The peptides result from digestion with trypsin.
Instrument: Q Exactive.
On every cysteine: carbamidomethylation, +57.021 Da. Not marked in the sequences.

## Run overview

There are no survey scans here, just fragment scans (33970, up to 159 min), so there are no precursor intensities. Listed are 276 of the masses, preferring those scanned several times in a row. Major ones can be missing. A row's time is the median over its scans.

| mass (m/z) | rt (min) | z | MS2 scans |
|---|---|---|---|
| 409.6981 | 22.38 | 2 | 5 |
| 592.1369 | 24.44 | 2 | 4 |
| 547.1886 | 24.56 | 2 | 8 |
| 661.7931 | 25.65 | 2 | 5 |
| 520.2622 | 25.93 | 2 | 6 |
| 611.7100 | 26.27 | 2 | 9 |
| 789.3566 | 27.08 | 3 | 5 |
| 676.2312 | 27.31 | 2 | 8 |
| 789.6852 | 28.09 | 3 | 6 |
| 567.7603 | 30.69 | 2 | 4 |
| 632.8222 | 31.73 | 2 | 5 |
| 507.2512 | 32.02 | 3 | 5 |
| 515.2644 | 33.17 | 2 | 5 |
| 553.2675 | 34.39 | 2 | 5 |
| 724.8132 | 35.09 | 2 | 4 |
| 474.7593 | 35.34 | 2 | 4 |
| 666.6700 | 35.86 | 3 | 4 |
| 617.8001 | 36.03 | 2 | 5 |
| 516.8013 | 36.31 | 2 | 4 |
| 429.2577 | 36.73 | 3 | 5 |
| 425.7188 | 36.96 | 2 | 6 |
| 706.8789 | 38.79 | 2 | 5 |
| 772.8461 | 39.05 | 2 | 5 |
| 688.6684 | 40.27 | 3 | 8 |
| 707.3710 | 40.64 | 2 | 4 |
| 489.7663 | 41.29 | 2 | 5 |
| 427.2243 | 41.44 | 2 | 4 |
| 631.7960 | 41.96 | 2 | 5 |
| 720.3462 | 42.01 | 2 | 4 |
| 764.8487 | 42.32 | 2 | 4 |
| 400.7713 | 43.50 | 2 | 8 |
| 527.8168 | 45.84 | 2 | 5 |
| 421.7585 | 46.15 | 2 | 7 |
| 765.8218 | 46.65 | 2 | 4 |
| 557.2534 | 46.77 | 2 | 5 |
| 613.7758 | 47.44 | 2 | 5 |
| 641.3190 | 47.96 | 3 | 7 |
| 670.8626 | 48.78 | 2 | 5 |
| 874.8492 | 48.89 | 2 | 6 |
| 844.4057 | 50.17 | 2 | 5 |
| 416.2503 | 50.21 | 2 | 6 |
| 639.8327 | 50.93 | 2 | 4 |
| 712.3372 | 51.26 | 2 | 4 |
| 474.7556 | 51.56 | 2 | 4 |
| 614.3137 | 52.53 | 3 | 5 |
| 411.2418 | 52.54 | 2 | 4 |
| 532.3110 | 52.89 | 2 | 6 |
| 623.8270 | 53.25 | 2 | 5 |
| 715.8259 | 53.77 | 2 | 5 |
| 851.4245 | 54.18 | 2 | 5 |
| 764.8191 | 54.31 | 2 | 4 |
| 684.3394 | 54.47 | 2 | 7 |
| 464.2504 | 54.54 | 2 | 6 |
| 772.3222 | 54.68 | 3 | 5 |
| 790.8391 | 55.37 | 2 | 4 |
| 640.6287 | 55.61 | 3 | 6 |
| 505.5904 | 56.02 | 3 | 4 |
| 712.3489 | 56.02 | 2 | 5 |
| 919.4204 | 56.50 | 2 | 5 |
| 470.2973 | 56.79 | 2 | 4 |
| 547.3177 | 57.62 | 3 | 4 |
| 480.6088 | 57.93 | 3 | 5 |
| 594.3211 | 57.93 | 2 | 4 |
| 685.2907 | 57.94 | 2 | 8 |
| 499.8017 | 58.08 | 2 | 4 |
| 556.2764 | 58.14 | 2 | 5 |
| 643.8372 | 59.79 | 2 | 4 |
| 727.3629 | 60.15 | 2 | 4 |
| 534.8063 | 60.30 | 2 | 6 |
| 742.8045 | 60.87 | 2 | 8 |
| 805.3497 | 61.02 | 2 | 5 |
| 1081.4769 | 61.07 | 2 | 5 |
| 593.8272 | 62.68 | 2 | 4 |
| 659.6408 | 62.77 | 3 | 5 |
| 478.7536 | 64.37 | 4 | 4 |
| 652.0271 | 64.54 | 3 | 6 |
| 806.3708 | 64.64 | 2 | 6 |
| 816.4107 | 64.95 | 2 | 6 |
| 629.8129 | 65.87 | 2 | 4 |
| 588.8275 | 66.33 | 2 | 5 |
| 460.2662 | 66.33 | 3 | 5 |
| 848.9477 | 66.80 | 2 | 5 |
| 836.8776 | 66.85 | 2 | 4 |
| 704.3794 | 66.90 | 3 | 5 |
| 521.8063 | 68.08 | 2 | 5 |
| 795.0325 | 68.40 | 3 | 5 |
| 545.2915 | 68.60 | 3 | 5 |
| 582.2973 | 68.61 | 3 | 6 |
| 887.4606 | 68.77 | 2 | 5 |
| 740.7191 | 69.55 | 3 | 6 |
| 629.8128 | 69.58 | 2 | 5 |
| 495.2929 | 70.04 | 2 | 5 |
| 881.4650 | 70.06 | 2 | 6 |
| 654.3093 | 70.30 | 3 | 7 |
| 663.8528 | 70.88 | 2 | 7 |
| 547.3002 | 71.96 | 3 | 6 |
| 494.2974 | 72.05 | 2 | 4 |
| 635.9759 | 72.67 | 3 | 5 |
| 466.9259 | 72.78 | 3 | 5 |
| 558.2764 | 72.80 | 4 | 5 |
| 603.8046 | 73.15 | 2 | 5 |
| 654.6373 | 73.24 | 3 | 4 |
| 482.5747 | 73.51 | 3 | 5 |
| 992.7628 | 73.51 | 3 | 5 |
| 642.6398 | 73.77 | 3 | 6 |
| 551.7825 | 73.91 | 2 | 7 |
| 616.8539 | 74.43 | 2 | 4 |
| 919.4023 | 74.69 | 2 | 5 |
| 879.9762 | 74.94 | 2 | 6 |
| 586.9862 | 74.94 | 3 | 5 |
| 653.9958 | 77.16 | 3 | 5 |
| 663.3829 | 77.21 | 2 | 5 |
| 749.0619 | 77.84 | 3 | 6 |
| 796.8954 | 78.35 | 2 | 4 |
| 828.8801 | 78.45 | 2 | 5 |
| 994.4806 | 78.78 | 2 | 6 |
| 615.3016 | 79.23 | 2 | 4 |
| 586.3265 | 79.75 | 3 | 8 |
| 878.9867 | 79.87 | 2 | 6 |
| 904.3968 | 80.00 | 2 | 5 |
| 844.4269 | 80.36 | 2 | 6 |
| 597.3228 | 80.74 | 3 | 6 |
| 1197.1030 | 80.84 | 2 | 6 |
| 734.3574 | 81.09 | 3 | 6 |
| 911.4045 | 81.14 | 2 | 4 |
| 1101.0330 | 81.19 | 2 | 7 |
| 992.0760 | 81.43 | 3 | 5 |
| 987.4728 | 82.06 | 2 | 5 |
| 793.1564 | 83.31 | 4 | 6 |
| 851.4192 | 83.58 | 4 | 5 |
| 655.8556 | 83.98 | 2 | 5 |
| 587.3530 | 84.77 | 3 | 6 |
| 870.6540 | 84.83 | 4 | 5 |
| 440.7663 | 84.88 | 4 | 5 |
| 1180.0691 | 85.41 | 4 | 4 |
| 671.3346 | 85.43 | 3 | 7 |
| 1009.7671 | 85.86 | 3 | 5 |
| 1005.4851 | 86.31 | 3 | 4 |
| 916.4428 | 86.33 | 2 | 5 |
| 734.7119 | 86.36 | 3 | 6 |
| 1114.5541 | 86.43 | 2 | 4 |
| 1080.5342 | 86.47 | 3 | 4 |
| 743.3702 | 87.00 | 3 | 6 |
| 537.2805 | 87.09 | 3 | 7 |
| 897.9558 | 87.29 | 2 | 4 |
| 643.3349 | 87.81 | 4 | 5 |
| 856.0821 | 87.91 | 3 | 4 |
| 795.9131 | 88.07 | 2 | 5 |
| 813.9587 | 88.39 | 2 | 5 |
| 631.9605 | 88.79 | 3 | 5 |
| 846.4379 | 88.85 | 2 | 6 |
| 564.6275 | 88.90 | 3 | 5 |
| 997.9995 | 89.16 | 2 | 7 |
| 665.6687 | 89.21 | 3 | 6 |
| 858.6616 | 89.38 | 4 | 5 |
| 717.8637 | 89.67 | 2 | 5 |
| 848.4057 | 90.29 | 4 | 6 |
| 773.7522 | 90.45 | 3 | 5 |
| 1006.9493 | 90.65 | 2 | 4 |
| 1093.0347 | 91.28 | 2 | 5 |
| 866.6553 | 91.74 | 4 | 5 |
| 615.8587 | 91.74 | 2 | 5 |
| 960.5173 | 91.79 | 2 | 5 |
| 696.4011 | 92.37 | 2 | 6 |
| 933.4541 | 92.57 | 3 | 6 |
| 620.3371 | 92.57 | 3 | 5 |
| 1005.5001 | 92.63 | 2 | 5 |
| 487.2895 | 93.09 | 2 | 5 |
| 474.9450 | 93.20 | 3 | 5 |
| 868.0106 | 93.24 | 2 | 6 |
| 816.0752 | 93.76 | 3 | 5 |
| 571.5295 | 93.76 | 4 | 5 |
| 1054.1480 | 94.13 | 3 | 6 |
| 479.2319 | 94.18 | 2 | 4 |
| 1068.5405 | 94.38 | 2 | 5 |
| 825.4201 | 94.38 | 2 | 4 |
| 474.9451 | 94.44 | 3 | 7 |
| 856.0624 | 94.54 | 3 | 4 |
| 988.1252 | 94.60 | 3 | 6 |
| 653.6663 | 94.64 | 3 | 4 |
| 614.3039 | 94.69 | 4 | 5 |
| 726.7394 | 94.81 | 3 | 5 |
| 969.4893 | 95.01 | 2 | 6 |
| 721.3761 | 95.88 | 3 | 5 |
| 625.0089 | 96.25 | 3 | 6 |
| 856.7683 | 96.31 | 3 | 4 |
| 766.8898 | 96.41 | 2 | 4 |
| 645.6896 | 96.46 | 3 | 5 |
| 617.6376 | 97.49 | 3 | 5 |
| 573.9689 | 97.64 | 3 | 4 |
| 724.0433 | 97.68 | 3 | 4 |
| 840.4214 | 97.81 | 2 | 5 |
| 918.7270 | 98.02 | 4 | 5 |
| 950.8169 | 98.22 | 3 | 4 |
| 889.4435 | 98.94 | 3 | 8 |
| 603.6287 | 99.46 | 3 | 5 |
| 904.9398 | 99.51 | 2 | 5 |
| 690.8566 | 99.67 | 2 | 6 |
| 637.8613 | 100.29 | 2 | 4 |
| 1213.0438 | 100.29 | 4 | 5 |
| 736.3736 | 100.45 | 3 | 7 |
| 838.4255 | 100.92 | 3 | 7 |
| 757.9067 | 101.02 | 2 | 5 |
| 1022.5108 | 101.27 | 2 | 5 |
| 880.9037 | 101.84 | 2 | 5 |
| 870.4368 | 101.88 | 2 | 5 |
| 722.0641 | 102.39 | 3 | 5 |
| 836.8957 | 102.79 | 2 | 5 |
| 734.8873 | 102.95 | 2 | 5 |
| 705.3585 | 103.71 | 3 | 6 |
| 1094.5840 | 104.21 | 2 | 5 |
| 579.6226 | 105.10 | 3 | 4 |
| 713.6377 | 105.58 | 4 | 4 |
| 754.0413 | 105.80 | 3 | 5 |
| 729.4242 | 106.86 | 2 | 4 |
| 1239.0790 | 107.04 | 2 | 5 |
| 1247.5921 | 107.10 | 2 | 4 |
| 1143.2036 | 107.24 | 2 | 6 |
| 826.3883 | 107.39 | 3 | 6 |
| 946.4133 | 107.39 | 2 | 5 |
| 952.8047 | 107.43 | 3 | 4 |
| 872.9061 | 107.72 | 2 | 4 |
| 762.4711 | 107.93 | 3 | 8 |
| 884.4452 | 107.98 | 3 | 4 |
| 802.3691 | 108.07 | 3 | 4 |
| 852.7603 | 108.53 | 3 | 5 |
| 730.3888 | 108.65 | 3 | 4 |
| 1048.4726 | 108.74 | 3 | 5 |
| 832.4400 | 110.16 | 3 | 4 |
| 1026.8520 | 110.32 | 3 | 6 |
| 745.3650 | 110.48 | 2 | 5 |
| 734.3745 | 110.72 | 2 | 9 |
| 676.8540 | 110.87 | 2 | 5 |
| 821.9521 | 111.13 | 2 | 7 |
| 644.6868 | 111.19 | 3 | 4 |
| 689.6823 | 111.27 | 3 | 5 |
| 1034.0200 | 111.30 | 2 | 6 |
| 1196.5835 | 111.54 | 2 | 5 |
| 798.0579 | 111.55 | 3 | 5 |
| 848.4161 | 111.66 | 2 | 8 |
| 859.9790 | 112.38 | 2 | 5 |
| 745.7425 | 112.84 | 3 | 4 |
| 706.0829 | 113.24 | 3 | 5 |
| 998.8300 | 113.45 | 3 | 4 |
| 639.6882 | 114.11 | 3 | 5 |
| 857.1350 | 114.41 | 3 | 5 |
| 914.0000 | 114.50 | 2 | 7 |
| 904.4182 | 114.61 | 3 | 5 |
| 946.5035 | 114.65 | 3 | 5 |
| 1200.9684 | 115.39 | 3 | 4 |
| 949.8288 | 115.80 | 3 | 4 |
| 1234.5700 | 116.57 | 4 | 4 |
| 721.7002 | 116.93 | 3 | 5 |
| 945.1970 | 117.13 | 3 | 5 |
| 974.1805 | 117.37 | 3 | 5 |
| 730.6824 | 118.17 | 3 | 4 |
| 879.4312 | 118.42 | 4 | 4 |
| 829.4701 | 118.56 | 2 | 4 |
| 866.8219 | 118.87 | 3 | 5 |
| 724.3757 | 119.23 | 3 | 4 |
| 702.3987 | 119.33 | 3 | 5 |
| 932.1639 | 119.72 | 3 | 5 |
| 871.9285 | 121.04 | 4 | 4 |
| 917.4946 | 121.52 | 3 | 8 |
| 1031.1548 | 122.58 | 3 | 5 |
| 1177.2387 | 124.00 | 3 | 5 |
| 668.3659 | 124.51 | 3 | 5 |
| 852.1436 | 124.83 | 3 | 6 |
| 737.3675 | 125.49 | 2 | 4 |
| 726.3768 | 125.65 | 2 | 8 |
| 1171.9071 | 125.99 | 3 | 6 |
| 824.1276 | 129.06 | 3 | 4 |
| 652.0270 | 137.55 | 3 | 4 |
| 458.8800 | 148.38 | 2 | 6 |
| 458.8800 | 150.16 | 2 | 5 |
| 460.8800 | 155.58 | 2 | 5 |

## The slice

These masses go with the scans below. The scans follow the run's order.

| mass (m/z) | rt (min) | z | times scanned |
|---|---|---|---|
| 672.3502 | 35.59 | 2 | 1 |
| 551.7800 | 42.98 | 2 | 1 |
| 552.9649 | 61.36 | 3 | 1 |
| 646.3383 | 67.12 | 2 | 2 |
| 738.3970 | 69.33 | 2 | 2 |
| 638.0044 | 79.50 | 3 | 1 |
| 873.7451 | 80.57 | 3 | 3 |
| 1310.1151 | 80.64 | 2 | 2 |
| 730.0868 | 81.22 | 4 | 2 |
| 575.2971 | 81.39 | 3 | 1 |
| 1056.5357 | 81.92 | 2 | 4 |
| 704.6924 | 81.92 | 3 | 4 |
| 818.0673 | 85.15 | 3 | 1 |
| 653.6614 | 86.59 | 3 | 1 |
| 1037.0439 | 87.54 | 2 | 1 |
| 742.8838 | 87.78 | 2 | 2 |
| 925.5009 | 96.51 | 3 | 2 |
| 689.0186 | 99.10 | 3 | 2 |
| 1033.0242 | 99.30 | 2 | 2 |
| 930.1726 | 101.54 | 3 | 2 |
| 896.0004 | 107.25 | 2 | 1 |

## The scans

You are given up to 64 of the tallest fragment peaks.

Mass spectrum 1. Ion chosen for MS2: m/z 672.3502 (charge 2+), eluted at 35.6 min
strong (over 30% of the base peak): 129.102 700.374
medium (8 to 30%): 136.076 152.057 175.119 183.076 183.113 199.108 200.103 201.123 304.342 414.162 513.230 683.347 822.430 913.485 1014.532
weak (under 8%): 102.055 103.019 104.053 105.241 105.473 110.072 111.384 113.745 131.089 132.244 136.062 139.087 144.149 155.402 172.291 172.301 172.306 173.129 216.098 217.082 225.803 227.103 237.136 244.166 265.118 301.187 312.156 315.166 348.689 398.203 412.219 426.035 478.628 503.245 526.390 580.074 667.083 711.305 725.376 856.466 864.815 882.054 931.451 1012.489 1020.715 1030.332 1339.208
Match: ISETGGVPVNQSR
Assignment confidence: 95%
Ion assignments: 102.055 is immonium E, 173.129 is a2, 175.119 is y1, 183.113 is b2-H2O, 201.123 is b2, 216.098 is int. TGG, 312.156 is b3-H2O, 315.166 is int. TGGV, 683.347 is y6-NH3, 700.374 is y6, 822.430 is b9-H2O, 856.466 is y8, 913.485 is y9, 1014.532 is y10

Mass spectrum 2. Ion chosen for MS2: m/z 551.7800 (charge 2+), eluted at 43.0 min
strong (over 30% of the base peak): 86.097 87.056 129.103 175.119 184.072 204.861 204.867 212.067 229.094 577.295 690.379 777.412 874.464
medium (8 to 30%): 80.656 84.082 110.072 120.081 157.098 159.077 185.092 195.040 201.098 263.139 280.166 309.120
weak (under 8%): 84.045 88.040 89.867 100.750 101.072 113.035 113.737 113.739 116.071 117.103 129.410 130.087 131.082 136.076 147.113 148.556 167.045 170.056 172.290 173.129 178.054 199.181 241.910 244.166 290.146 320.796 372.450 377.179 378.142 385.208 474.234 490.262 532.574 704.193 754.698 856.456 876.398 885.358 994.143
Match: NNPSLSLSDR
Assignment confidence: 99%
Ion assignments: 86.097 is immonium L/I, 87.056 is a1, 88.040 is immonium D, 157.098 is int. PS-CO, 175.119 is y1, 185.092 is int. PS, 201.098 is a2, 212.067 is b2-NH3, 229.094 is b2, 290.146 is y2, 309.120 is b3-NH3, 377.179 is y3, 385.208 is int. PSLS, 490.262 is y4, 577.295 is y5, 690.379 is y6, 777.412 is y7, 856.456 is y8-H2O, 874.464 is y8

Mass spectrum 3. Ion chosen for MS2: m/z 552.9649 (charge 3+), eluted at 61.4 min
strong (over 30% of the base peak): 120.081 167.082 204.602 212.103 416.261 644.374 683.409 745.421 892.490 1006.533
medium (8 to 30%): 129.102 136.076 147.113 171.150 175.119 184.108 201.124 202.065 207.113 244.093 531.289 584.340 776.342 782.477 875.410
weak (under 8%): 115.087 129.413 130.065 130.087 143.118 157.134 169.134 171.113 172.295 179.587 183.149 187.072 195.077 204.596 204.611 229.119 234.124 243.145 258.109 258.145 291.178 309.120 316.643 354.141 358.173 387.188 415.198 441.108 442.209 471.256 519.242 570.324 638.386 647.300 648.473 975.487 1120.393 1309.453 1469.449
Match: KNDILVVVEQNEEK
Assignment confidence: 99%
Ion assignments: 129.102 is y1-H2O, 130.087 is y1-NH3, 147.113 is y1, 179.587 is b3++, 243.145 is b2, 258.145 is y2-H2O, 358.173 is b3, 387.188 is y3-H2O, 471.256 is b4, 519.242 is y4, 584.340 is b5, 647.300 is y5, 683.409 is b6, 776.342 is y6, 782.477 is b7, 875.410 is y7
Looks chimeric with: PNFTIDQIR (2+), giving 175.119 is y1, 212.103 is b2, 416.261 is y3, 531.289 is y4, 644.374 is y5, 745.421 is y6, 892.490 is y7, 1006.533 is y8

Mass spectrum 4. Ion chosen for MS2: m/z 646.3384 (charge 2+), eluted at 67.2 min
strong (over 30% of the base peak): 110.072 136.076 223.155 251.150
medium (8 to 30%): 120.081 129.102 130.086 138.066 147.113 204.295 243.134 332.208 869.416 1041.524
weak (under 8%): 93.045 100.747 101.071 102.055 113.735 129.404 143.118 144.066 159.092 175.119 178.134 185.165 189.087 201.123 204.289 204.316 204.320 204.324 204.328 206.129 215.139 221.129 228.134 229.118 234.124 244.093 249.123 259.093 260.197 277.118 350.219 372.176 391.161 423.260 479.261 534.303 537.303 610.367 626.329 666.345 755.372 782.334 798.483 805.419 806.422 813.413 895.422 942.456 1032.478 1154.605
Match: HLVEFENYLK
Assignment confidence: 99%
Ion assignments: 102.055 is immonium E, 110.072 is immonium H, 120.081 is immonium F, 129.102 is y1-H2O, 130.086 is y1-NH3, 136.076 is immonium Y, 147.113 is y1, 201.123 is int. VE-CO, 223.155 is a2, 229.118 is int. VE, 244.093 is int. EN, 249.123 is int. EF-CO, 251.150 is b2, 260.197 is y2, 277.118 is int. EF, 332.208 is b3-H2O, 350.219 is b3, 391.161 is int. FEN, 423.260 is y3, 479.261 is b4, 537.303 is y4, 626.329 is b5, 666.345 is y5, 755.372 is b6, 813.413 is y6, 869.416 is b7, 942.456 is y7, 1032.478 is b8, 1041.524 is y8, 1154.605 is y9

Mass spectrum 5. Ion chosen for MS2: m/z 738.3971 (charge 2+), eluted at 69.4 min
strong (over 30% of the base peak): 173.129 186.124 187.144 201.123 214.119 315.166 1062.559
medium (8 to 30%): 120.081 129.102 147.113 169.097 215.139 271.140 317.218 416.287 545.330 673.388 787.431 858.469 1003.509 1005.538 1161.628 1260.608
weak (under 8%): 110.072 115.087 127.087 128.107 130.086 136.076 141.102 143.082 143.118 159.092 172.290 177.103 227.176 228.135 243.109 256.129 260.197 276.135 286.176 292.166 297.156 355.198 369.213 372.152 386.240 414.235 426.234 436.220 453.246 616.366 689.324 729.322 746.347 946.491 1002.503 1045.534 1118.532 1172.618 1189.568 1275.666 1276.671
Match: SINVGFANGAEVGLK
Assignment confidence: 99%
Ion assignments: 120.081 is immonium F, 129.102 is y1-H2O, 130.086 is y1-NH3, 147.113 is y1, 173.129 is a2, 186.124 is int. NV-CO, 201.123 is b2, 214.119 is int. NV, 228.135 is int. IN, 243.109 is int. ANG, 260.197 is y2, 271.140 is int. NVG, 276.135 is int. GFA, 297.156 is b3-H2O, 315.166 is b3, 317.218 is y3, 372.152 is int. NGAE, 386.240 is a4, 414.235 is b4, 416.287 is y4, 453.246 is b5-H2O, 545.330 is y5, 616.366 is y6, 673.388 is y7, 787.431 is y8, 858.469 is y9, 1005.538 is y10, 1045.534 is y11-NH3, 1062.559 is y11, 1161.628 is y12, 1275.666 is y13, 1276.671 is y13 M+1

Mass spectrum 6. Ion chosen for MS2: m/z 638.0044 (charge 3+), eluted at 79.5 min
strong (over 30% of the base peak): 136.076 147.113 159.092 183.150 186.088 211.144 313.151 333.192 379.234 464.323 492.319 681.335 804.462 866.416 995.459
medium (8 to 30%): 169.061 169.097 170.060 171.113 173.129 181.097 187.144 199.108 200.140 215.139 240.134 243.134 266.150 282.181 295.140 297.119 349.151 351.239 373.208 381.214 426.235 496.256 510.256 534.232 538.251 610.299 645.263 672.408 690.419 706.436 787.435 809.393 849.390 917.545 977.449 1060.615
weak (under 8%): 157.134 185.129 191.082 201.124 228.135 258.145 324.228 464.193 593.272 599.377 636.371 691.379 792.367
Match: LPAPIPTNLEGQANYWK
Assignment confidence: 98%
Ion assignments: 136.076 is immonium Y, 147.113 is y1, 159.092 is immonium W, 169.097 is int. PA, 171.113 is int. PT-CO, 181.097 is int. PT-H2O, 183.150 is a2, 186.088 is int. GQ, 199.108 is int. PT, 200.140 is int. NL-CO, 211.144 is b2, 215.139 is int. LE-CO, 228.135 is int. NL, 243.134 is int. LE, 266.150 is int. PAP, 282.181 is b3, 295.140 is int. PTN-H2O, 313.151 is int. PTN, 333.192 is y2, 349.151 is int. ANY, 351.239 is a4, 379.234 is b4, 426.235 is int. IPTN, 464.193 is int. NYW, 464.323 is a5, 492.319 is b5, 496.256 is y3, 593.272 is y4-NH3, 610.299 is y4, 636.371 is int. PIPTNL, 672.408 is b7-H2O, 681.335 is y5, 690.419 is b7, 787.435 is b8-NH3, 792.367 is y6-NH3, 804.462 is b8, 809.393 is y6, 849.390 is y7-NH3, 866.416 is y7, 917.545 is b9, 977.449 is y8-H2O, 995.459 is y8

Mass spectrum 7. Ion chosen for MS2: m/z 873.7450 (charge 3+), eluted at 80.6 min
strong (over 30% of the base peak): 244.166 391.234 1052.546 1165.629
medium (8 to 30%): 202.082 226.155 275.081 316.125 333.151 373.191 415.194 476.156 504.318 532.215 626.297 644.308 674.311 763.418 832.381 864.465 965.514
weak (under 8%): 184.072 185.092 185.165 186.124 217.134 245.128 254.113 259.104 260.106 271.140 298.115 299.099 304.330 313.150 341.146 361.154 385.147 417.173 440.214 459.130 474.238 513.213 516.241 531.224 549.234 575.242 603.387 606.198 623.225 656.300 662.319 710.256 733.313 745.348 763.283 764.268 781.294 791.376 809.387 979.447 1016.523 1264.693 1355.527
Match: SNNCFSAGTTGSGNVISTTCVLFPK
Assignment confidence: 99%
Ion assignments: 184.072 is b2-H2O, 202.082 is b2, 217.134 is int. FP-CO, 226.155 is y2-H2O, 244.166 is y2, 245.128 is int. FP, 259.104 is int. SGN, 260.106 is int. CV, 271.140 is int. GNV, 275.081 is int. NC, 298.115 is b3-H2O, 299.099 is b3-NH3, 316.125 is b3, 361.154 is int. TCV, 373.191 is int. CVL, 391.234 is y3, 459.130 is b4-NH3, 474.238 is int. TCVL, 476.156 is b4, 504.318 is y4, 603.387 is y5, 606.198 is b5-NH3, 623.225 is b5, 710.256 is b6, 763.283 is b7-H2O, 763.418 is y6, 764.268 is b7-NH3, 781.294 is b7, 864.465 is y7, 965.514 is y8, 1052.546 is y9, 1165.629 is y10, 1264.693 is y11, 1355.527 is b14

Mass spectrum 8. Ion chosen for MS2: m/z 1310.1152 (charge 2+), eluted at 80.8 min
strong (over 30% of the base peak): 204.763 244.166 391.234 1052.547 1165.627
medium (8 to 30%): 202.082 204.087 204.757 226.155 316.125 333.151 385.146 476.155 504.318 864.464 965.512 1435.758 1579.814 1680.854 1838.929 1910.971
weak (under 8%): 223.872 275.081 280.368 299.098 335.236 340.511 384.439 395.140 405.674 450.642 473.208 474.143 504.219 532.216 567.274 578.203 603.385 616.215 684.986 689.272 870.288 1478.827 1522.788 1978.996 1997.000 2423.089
The same neutral mass as scan 7, in a different charge state and at about the same time. Shared peaks include scan 7's y2, y3, y4, y5, y7, y8, y9 and y10.
Match: SNNCFSAGTTGSGNVISTTCVLFPK
Assignment confidence: 99%
Ion assignments: 202.082 is b2, 226.155 is y2-H2O, 244.166 is y2, 275.081 is int. NC, 299.098 is b3-NH3, 316.125 is b3, 391.234 is y3, 395.140 is int. CFS, 476.155 is b4, 504.318 is y4, 603.385 is y5, 864.464 is y7, 965.512 is y8, 1052.547 is y9, 1165.627 is y10, 1435.758 is y13, 1522.788 is y14, 1579.814 is y15, 1680.854 is y16, 1838.929 is y18, 1978.996 is y20-H2O, 1997.000 is y20

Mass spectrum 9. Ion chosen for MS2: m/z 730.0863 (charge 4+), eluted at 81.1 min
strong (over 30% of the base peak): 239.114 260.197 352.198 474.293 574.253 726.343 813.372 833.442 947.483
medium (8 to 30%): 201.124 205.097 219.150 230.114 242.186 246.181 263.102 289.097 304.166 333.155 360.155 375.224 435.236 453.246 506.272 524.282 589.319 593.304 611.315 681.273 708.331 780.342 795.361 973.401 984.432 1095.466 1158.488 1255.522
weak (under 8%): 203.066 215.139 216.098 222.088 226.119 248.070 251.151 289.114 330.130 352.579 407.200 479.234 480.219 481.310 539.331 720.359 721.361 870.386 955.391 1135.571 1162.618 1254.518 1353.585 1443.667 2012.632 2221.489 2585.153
Match: THLTASDSCQGFVAGN(deam)HWNPFDVDIK
Assignment confidence: 85%
Ion assignments: 203.066 is int. SD, 205.097 is int. GF, 215.139 is int. LT, 239.114 is b2, 242.186 is y2-H2O, 248.070 is int. SC, 251.151 is int. HL, 260.197 is y2, 263.102 is int. FD, 289.097 is int. CQ, 304.166 is int. GFV, 330.130 is int. DVD, 333.155 is int. QGF, 352.198 is b3, 360.155 is int. PFD, 375.224 is y3, 435.236 is b4-H2O, 453.246 is b4, 474.293 is y4, 506.272 is b5-H2O, 524.282 is b5, 574.253 is int. PFDVD, 589.319 is y5, 593.304 is b6-H2O, 611.315 is b6, 708.331 is b7-H2O, 726.343 is b7, 795.361 is b8-H2O, 813.372 is b8, 833.442 is y7, 947.483 is y8, 955.391 is b9-H2O, 973.401 is b9, 1158.488 is b11

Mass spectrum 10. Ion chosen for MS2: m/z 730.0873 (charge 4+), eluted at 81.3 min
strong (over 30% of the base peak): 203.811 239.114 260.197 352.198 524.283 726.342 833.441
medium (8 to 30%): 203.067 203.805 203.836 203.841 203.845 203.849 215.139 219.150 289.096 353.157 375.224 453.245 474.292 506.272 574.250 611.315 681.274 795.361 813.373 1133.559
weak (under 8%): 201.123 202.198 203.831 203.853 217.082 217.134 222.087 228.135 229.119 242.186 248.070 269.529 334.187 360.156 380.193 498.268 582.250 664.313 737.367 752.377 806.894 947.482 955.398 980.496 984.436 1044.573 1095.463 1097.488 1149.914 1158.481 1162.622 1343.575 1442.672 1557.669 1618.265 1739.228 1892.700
Same precursor as scan 9 and at about the same time. Shared peaks include that scan's b7, b8, b11, y2, y3, y4, y7 and y8.
Match: THLTASDSCQGFVAGN(deam)HWNPFDVDIK
Assignment confidence: 90%
Ion assignments: 201.123 is int. DI-CO, 203.067 is int. SD, 215.139 is int. LT, 228.135 is int. VAG, 229.119 is int. DI, 239.114 is b2, 242.186 is y2-H2O, 248.070 is int. SC, 260.197 is y2, 289.096 is int. CQ, 334.187 is b3-H2O, 352.198 is b3, 360.156 is int. PFD, 375.224 is y3, 453.245 is b4, 474.292 is y4, 506.272 is b5-H2O, 524.283 is b5, 574.250 is int. PFDVD, 611.315 is b6, 726.342 is b7, 795.361 is b8-H2O, 806.894 is y14++, 813.373 is b8, 833.441 is y7, 947.482 is y8, 955.398 is b9-H2O, 1133.559 is y9, 1158.481 is b11, 1442.672 is y12

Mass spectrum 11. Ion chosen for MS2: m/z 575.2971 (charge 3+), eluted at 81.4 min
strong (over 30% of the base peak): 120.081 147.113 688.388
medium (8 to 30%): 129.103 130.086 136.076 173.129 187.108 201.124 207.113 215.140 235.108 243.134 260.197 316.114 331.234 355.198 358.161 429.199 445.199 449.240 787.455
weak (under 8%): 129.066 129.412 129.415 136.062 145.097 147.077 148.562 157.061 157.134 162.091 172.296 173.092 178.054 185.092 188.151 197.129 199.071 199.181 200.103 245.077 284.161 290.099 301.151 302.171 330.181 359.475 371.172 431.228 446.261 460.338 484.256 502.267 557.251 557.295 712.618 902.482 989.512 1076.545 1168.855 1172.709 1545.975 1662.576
Match: FSITAQSSDVLEDAIK
Assignment confidence: 99%
Ion assignments: 120.081 is immonium F, 129.103 is y1-H2O, 130.086 is y1-NH3, 145.097 is int. TA-CO, 147.113 is y1, 173.092 is int. TA, 173.129 is int. SI-CO, 197.129 is int. IT-H2O, 200.103 is int. AQ, 201.124 is int. SI, 207.113 is a2, 215.140 is int. IT, 235.108 is b2, 243.134 is int. LE, 245.077 is int. ED, 260.197 is y2, 284.161 is int. SIT-H2O, 290.099 is int. SSD, 301.151 is int. TAQ, 302.171 is int. SIT, 316.114 is int. EDA, 330.181 is b3-H2O, 331.234 is y3, 358.161 is int. LED, 429.199 is int. LEDA, 431.228 is b4-H2O, 446.261 is y4, 449.240 is b4, 502.267 is b5-H2O, 557.295 is y5-H2O, 688.388 is y6, 787.455 is y7, 902.482 is y8, 989.512 is y9, 1076.545 is y10

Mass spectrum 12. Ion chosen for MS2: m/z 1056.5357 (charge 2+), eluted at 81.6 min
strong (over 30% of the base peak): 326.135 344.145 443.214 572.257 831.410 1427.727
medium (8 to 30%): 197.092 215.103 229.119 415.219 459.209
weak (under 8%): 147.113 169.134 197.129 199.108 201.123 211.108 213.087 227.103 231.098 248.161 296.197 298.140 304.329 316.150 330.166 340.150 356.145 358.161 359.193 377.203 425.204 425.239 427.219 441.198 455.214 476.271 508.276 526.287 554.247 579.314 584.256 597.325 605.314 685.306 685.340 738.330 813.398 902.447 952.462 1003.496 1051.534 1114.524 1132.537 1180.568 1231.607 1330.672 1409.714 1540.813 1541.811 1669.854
Match: (ac)-ATEVEIPVVETAPEEVETK
Assignment confidence: 99%
Ion assignments: 147.113 is y1, 169.134 is int. PV-CO, 197.092 is b2-H2O, 197.129 is int. PV, 199.108 is int. PE-CO, 201.123 is int. EV-CO, 211.108 is int. EV-H2O, 213.087 is int. TE-H2O, 215.103 is b2, 227.103 is int. PE, 229.119 is int. EV, 231.098 is int. TE, 248.161 is y2, 296.197 is int. PVV, 298.140 is int. APE, 316.150 is a3, 326.135 is b3-H2O, 330.166 is int. TEV, 340.150 is int. EVE-H2O, 344.145 is b3, 356.145 is int. PEE, 358.161 is int. EVE, 359.193 is y3-H2O, 377.203 is y3, 415.219 is a4, 425.204 is b4-H2O, 425.239 is int. PVVE, 443.214 is b4, 455.214 is int. PEEV, 459.209 is int. TEVE, 476.271 is y4, 526.287 is int. PVVET, 554.247 is b5-H2O, 572.257 is b5, 584.256 is int. PEEVE, 597.325 is int. PVVETA, 605.314 is y5, 685.306 is int. PEEVET, 685.340 is b6, 813.398 is y7-H2O, 831.410 is y7, 902.447 is y8, 1003.496 is y9, 1114.524 is y10-H2O, 1132.537 is y10, 1231.607 is y11, 1330.672 is y12, 1409.714 is y13-H2O, 1427.727 is y13, 1540.813 is y14, 1541.811 is y14 M+1, 1669.854 is y15

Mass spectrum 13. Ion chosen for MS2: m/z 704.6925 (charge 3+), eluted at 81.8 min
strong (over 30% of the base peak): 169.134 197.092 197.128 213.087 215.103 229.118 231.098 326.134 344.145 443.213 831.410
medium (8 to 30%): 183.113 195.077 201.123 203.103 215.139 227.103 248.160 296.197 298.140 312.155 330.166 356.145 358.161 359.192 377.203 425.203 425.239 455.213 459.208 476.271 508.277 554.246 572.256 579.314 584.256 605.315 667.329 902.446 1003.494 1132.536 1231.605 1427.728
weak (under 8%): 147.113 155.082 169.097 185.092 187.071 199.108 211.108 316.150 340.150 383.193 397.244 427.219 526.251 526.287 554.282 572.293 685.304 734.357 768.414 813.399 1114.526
The same neutral mass as scan 12, at another charge and at about the same time. Recurring here: scan 12's y4, y5, y7, y8, y9, y10, y11 and y13.
Match: (ac)-ATEVEIPVVETAPEEVETK
Assignment confidence: 99%
Ion assignments: 147.113 is y1, 169.097 is int. AP, 169.134 is int. PV-CO, 197.092 is b2-H2O, 197.128 is int. PV, 199.108 is int. PE-CO, 201.123 is int. EV-CO, 203.103 is int. TE-CO, 211.108 is int. EV-H2O, 213.087 is int. TE-H2O, 215.103 is b2, 227.103 is int. PE, 229.118 is int. EV, 231.098 is int. TE, 248.160 is y2, 296.197 is int. PVV, 298.140 is int. APE, 312.155 is int. TEV-H2O, 316.150 is a3, 326.134 is b3-H2O, 330.166 is int. TEV, 340.150 is int. EVE-H2O, 344.145 is b3, 356.145 is int. PEE, 358.161 is int. EVE, 359.192 is y3-H2O, 377.203 is y3, 425.203 is b4-H2O, 425.239 is int. PVVE, 443.213 is b4, 455.213 is int. PEEV, 459.208 is int. TEVE, 476.271 is y4, 526.287 is int. PVVET, 554.246 is b5-H2O, 572.256 is b5, 584.256 is int. PEEVE, 605.315 is y5, 667.329 is b6-H2O, 685.304 is int. PEEVET, 734.357 is y6, 813.399 is y7-H2O, 831.410 is y7, 902.446 is y8, 1003.494 is y9, 1114.526 is y10-H2O, 1132.536 is y10, 1231.605 is y11, 1427.728 is y13

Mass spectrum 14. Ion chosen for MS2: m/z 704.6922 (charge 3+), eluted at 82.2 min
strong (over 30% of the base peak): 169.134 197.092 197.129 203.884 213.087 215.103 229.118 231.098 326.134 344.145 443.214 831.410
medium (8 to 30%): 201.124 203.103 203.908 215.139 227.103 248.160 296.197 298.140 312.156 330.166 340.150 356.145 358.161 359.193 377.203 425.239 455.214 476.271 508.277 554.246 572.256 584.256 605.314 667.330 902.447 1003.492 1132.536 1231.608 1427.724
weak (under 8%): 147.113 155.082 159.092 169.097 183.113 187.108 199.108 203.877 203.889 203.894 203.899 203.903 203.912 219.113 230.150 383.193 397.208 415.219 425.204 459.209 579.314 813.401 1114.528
The same precursor as scan 13 and at about the same time. Recurring here: that scan's y4, y5, y7, y8, y9, y10, y11 and y13.
Match: (ac)-ATEVEIPVVETAPEEVETK
Assignment confidence: 99%
Ion assignments: 147.113 is y1, 169.097 is int. AP, 169.134 is int. PV-CO, 187.108 is a2, 197.092 is b2-H2O, 197.129 is int. PV, 199.108 is int. PE-CO, 201.124 is int. EV-CO, 203.103 is int. TE-CO, 213.087 is int. TE-H2O, 215.103 is b2, 227.103 is int. PE, 229.118 is int. EV, 230.150 is y2-H2O, 231.098 is int. TE, 248.160 is y2, 296.197 is int. PVV, 298.140 is int. APE, 312.156 is int. TEV-H2O, 326.134 is b3-H2O, 330.166 is int. TEV, 340.150 is int. EVE-H2O, 344.145 is b3, 356.145 is int. PEE, 358.161 is int. EVE, 359.193 is y3-H2O, 377.203 is y3, 415.219 is a4, 425.204 is b4-H2O, 425.239 is int. PVVE, 443.214 is b4, 455.214 is int. PEEV, 459.209 is int. TEVE, 476.271 is y4, 554.246 is b5-H2O, 572.256 is b5, 584.256 is int. PEEVE, 605.314 is y5, 667.330 is b6-H2O, 813.401 is y7-H2O, 831.410 is y7, 902.447 is y8, 1003.492 is y9, 1114.528 is y10-H2O, 1132.536 is y10, 1231.608 is y11, 1427.724 is y13

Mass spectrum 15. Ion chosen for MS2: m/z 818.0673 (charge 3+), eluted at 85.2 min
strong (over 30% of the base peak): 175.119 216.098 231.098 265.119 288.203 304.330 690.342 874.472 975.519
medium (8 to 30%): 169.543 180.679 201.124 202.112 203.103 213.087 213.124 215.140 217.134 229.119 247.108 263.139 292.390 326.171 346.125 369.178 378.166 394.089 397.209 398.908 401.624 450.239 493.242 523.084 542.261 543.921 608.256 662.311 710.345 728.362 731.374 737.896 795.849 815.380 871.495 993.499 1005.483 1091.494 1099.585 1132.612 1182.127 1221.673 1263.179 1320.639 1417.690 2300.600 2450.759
Match: TEDYVIVNTPPFAESVTEGDIR
Assignment confidence: 90%
Ion assignments: 175.119 is y1, 203.103 is a2, 213.087 is b2-H2O, 231.098 is b2, 288.203 is y2, 346.125 is b3, 378.166 is int. DYV, 542.261 is int. PPFAE, 608.256 is b5, 690.342 is y6, 1005.483 is y9, 1320.639 is y12, 1417.690 is y13

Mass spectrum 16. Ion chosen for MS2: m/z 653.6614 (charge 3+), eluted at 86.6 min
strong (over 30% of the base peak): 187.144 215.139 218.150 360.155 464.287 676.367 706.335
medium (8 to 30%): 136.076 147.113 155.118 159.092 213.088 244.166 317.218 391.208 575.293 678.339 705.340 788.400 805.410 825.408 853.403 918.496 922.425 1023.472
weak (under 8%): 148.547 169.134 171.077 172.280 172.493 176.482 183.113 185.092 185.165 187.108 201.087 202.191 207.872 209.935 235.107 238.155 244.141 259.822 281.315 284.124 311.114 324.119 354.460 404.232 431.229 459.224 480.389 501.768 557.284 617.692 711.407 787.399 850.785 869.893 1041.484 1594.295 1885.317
Match: SRFPSMFSTLEPDFVAK
Assignment confidence: 99%
Ion assignments: 147.113 is y1, 185.092 is int. PS, 187.144 is int. TL-CO, 213.088 is int. PD, 215.139 is int. TL, 218.150 is y2, 235.107 is int. FS, 244.141 is b2, 317.218 is y3, 360.155 is int. PDF, 391.208 is b3, 459.224 is int. PDFV, 464.287 is y4, 557.284 is b5-H2O, 575.293 is b5, 676.367 is y6, 678.339 is a6, 706.335 is b6, 787.399 is y7-H2O, 805.410 is y7, 825.408 is a7, 853.403 is b7, 918.496 is y8, 922.425 is b8-H2O, 1023.472 is b9-H2O, 1041.484 is b9

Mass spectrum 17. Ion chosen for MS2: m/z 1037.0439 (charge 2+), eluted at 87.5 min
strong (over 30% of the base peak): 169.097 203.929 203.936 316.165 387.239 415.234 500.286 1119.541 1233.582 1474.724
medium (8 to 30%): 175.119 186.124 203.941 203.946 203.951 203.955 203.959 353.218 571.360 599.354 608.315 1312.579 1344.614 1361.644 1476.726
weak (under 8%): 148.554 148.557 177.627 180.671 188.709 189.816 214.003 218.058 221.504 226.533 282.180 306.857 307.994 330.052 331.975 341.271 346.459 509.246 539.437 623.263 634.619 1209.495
Match: ALPAFVIQNPGLEDVGNYR
Assignment confidence: 98%
Ion assignments: 175.119 is y1, 282.180 is b3, 316.165 is int. PAF, 353.218 is b4, 415.234 is int. PAFV, 500.286 is b5, 509.246 is y4, 571.360 is a6, 599.354 is b6, 608.315 is y5, 1119.541 is y10, 1233.582 is y11, 1344.614 is y12-NH3, 1361.644 is y12, 1474.724 is y13

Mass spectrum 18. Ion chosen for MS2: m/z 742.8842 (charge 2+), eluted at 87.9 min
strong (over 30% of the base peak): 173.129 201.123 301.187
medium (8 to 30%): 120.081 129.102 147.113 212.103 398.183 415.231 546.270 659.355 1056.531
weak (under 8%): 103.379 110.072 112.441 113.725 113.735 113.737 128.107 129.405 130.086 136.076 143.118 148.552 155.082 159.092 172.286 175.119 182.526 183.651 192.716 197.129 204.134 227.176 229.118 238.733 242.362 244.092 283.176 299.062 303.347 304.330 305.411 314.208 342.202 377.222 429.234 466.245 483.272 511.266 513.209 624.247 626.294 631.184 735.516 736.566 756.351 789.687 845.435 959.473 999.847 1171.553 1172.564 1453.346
Match: SLLDPNWIMNPGK
Assignment confidence: 99%
Ion assignments: 129.102 is y1-H2O, 130.086 is y1-NH3, 147.113 is y1, 155.082 is int. PG, 159.092 is immonium W, 173.129 is a2, 201.123 is b2, 204.134 is y2, 212.103 is int. PN, 227.176 is int. LL, 229.118 is int. LD, 283.176 is y3-H2O, 301.187 is y3, 314.208 is b3, 342.202 is int. LLD, 398.183 is int. PNW, 415.231 is y4, 429.234 is b4, 511.266 is int. PNWI, 513.209 is int. DPNW, 546.270 is y5, 659.355 is y6, 756.351 is int. PNWIMN, 845.435 is y7, 959.473 is y8, 1056.531 is y9, 1171.553 is y10

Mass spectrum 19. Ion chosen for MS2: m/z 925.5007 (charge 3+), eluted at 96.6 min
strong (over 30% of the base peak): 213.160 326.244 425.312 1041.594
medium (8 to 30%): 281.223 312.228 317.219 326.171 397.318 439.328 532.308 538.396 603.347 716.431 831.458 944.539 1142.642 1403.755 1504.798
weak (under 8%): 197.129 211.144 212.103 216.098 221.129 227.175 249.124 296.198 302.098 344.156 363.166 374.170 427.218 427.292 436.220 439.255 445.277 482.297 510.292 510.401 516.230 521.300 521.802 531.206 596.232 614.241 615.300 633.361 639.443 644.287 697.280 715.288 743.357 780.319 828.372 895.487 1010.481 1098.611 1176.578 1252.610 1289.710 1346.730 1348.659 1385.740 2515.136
Match: VLIVITDGEQTTTGGFTPLDIASQGIK
Assignment confidence: 99%
Ion assignments: 211.144 is int. PL, 213.160 is b2, 216.098 is int. SQ, 221.129 is int. FT-CO, 227.175 is int. LI, 249.124 is int. FT, 302.098 is int. DGE, 317.219 is y3, 326.171 is int. PLD, 326.244 is b3, 344.156 is int. ASQG, 363.166 is int. TGGF, 397.318 is a4, 425.312 is b4, 427.218 is int. TPLD, 427.292 is int. IVIT, 439.255 is int. PLDI, 439.328 is int. LIVI, 445.277 is y4, 510.292 is int. PLDIA, 510.401 is a5, 521.300 is y10++, 521.802 is y10++ M+1, 532.308 is y5, 538.396 is b5, 603.347 is y6, 639.443 is b6, 716.431 is y7, 831.458 is y8, 944.539 is y9, 1041.594 is y10, 1142.642 is y11, 1289.710 is y12, 1346.730 is y13, 1385.740 is y14-H2O, 1403.755 is y14, 1504.798 is y15

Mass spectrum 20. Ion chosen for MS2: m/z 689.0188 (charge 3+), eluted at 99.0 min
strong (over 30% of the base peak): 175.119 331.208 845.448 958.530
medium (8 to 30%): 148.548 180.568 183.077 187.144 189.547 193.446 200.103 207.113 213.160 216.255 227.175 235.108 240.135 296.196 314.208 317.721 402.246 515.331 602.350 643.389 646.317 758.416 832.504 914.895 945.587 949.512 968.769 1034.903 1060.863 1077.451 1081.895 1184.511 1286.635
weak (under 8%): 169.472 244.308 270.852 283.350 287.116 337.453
Match: AQECTIVASFLSDQLAGVR
Assignment confidence: 99%
Ion assignments: 175.119 is y1, 183.077 is b2-NH3, 200.103 is b2, 207.113 is int. SF-CO, 213.160 is int. IV, 235.108 is int. SF, 296.196 is int. TIV-H2O, 314.208 is int. TIV, 331.208 is y3, 402.246 is y4, 515.331 is y5, 643.389 is y6, 758.416 is y7, 845.448 is y8, 958.530 is y9

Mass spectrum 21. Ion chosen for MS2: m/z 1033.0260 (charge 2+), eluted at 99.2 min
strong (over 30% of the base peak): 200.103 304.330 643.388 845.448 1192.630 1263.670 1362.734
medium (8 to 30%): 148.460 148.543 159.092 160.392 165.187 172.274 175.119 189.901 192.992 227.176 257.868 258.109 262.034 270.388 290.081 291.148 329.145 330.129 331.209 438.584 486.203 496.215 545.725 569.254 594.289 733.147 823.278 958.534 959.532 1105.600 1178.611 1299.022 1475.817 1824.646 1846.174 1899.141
The same neutral mass as scan 20, in a different charge state and at about the same time. The peaks in common include that scan's b2, y1, y3, y6, y8 and y9.
Match: AQECTIVASFLSDQLAGVR
Assignment confidence: 99%
Ion assignments: 175.119 is y1, 200.103 is b2, 258.109 is int. QE, 290.081 is int. EC, 329.145 is b3, 331.209 is y3, 643.388 is y6, 845.448 is y8, 958.534 is y9, 959.532 is y9 M+1, 1105.600 is y10, 1192.630 is y11, 1263.670 is y12, 1362.734 is y13, 1475.817 is y14

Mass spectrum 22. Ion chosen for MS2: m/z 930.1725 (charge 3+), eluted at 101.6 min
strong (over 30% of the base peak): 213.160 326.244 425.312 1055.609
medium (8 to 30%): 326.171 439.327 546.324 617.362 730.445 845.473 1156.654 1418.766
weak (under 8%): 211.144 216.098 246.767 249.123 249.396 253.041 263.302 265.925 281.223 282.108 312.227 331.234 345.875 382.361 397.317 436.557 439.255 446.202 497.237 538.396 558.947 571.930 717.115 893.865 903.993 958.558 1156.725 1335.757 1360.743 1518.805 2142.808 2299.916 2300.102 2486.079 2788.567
Match: no confident match

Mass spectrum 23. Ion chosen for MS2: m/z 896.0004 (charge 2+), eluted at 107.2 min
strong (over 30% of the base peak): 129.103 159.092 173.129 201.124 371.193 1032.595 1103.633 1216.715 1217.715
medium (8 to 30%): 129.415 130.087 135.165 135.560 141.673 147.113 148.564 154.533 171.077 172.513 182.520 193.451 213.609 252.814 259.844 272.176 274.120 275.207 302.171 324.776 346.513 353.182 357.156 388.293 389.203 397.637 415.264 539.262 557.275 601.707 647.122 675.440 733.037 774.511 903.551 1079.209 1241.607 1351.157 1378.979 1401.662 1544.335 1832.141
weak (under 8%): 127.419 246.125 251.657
Match: SITSWLAEEVSTVIKK
Assignment confidence: 99%
Ion assignments: 129.103 is y1-H2O, 130.087 is y1-NH3, 147.113 is y1, 159.092 is immonium W, 173.129 is a2, 201.124 is b2, 246.125 is int. SW-CO, 274.120 is int. SW, 275.207 is y2, 302.171 is b3, 371.193 is b4-H2O, 388.293 is y3, 389.203 is b4, 557.275 is b5-H2O, 675.440 is y6, 774.511 is y7, 903.551 is y8, 1032.595 is y9, 1103.633 is y10, 1216.715 is y11, 1217.715 is y11 M+1

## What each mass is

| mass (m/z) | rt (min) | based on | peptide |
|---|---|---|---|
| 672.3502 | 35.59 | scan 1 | ISETGGVPVNQSR |
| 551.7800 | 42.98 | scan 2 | NNPSLSLSDR |
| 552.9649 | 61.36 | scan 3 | KNDILVVVEQNEEK |
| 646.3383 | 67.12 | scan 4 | HLVEFENYLK |
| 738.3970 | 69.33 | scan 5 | SINVGFANGAEVGLK |
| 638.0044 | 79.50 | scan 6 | LPAPIPTNLEGQANYWK |
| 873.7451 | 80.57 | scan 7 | SNNCFSAGTTGSGNVISTTCVLFPK |
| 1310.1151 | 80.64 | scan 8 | SNNCFSAGTTGSGNVISTTCVLFPK |
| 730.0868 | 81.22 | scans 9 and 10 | THLTASDSCQGFVAGN(deam)HWNPFDVDIK |
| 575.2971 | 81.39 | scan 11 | FSITAQSSDVLEDAIK |
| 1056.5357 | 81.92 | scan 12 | (ac)-ATEVEIPVVETAPEEVETK |
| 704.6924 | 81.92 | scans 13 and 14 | (ac)-ATEVEIPVVETAPEEVETK |
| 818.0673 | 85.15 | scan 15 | TEDYVIVNTPPFAESVTEGDIR |
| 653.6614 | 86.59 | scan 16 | SRFPSMFSTLEPDFVAK |
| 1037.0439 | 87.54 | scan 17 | ALPAFVIQNPGLEDVGNYR |
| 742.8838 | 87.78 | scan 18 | SLLDPNWIMNPGK |
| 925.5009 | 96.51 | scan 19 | VLIVITDGEQTTTGGFTPLDIASQGIK |
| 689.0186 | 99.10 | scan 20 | AQECTIVASFLSDQLAGVR |
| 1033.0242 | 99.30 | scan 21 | AQECTIVASFLSDQLAGVR |
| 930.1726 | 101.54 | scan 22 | no label |
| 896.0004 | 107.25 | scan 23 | SITSWLAEEVSTVIKK |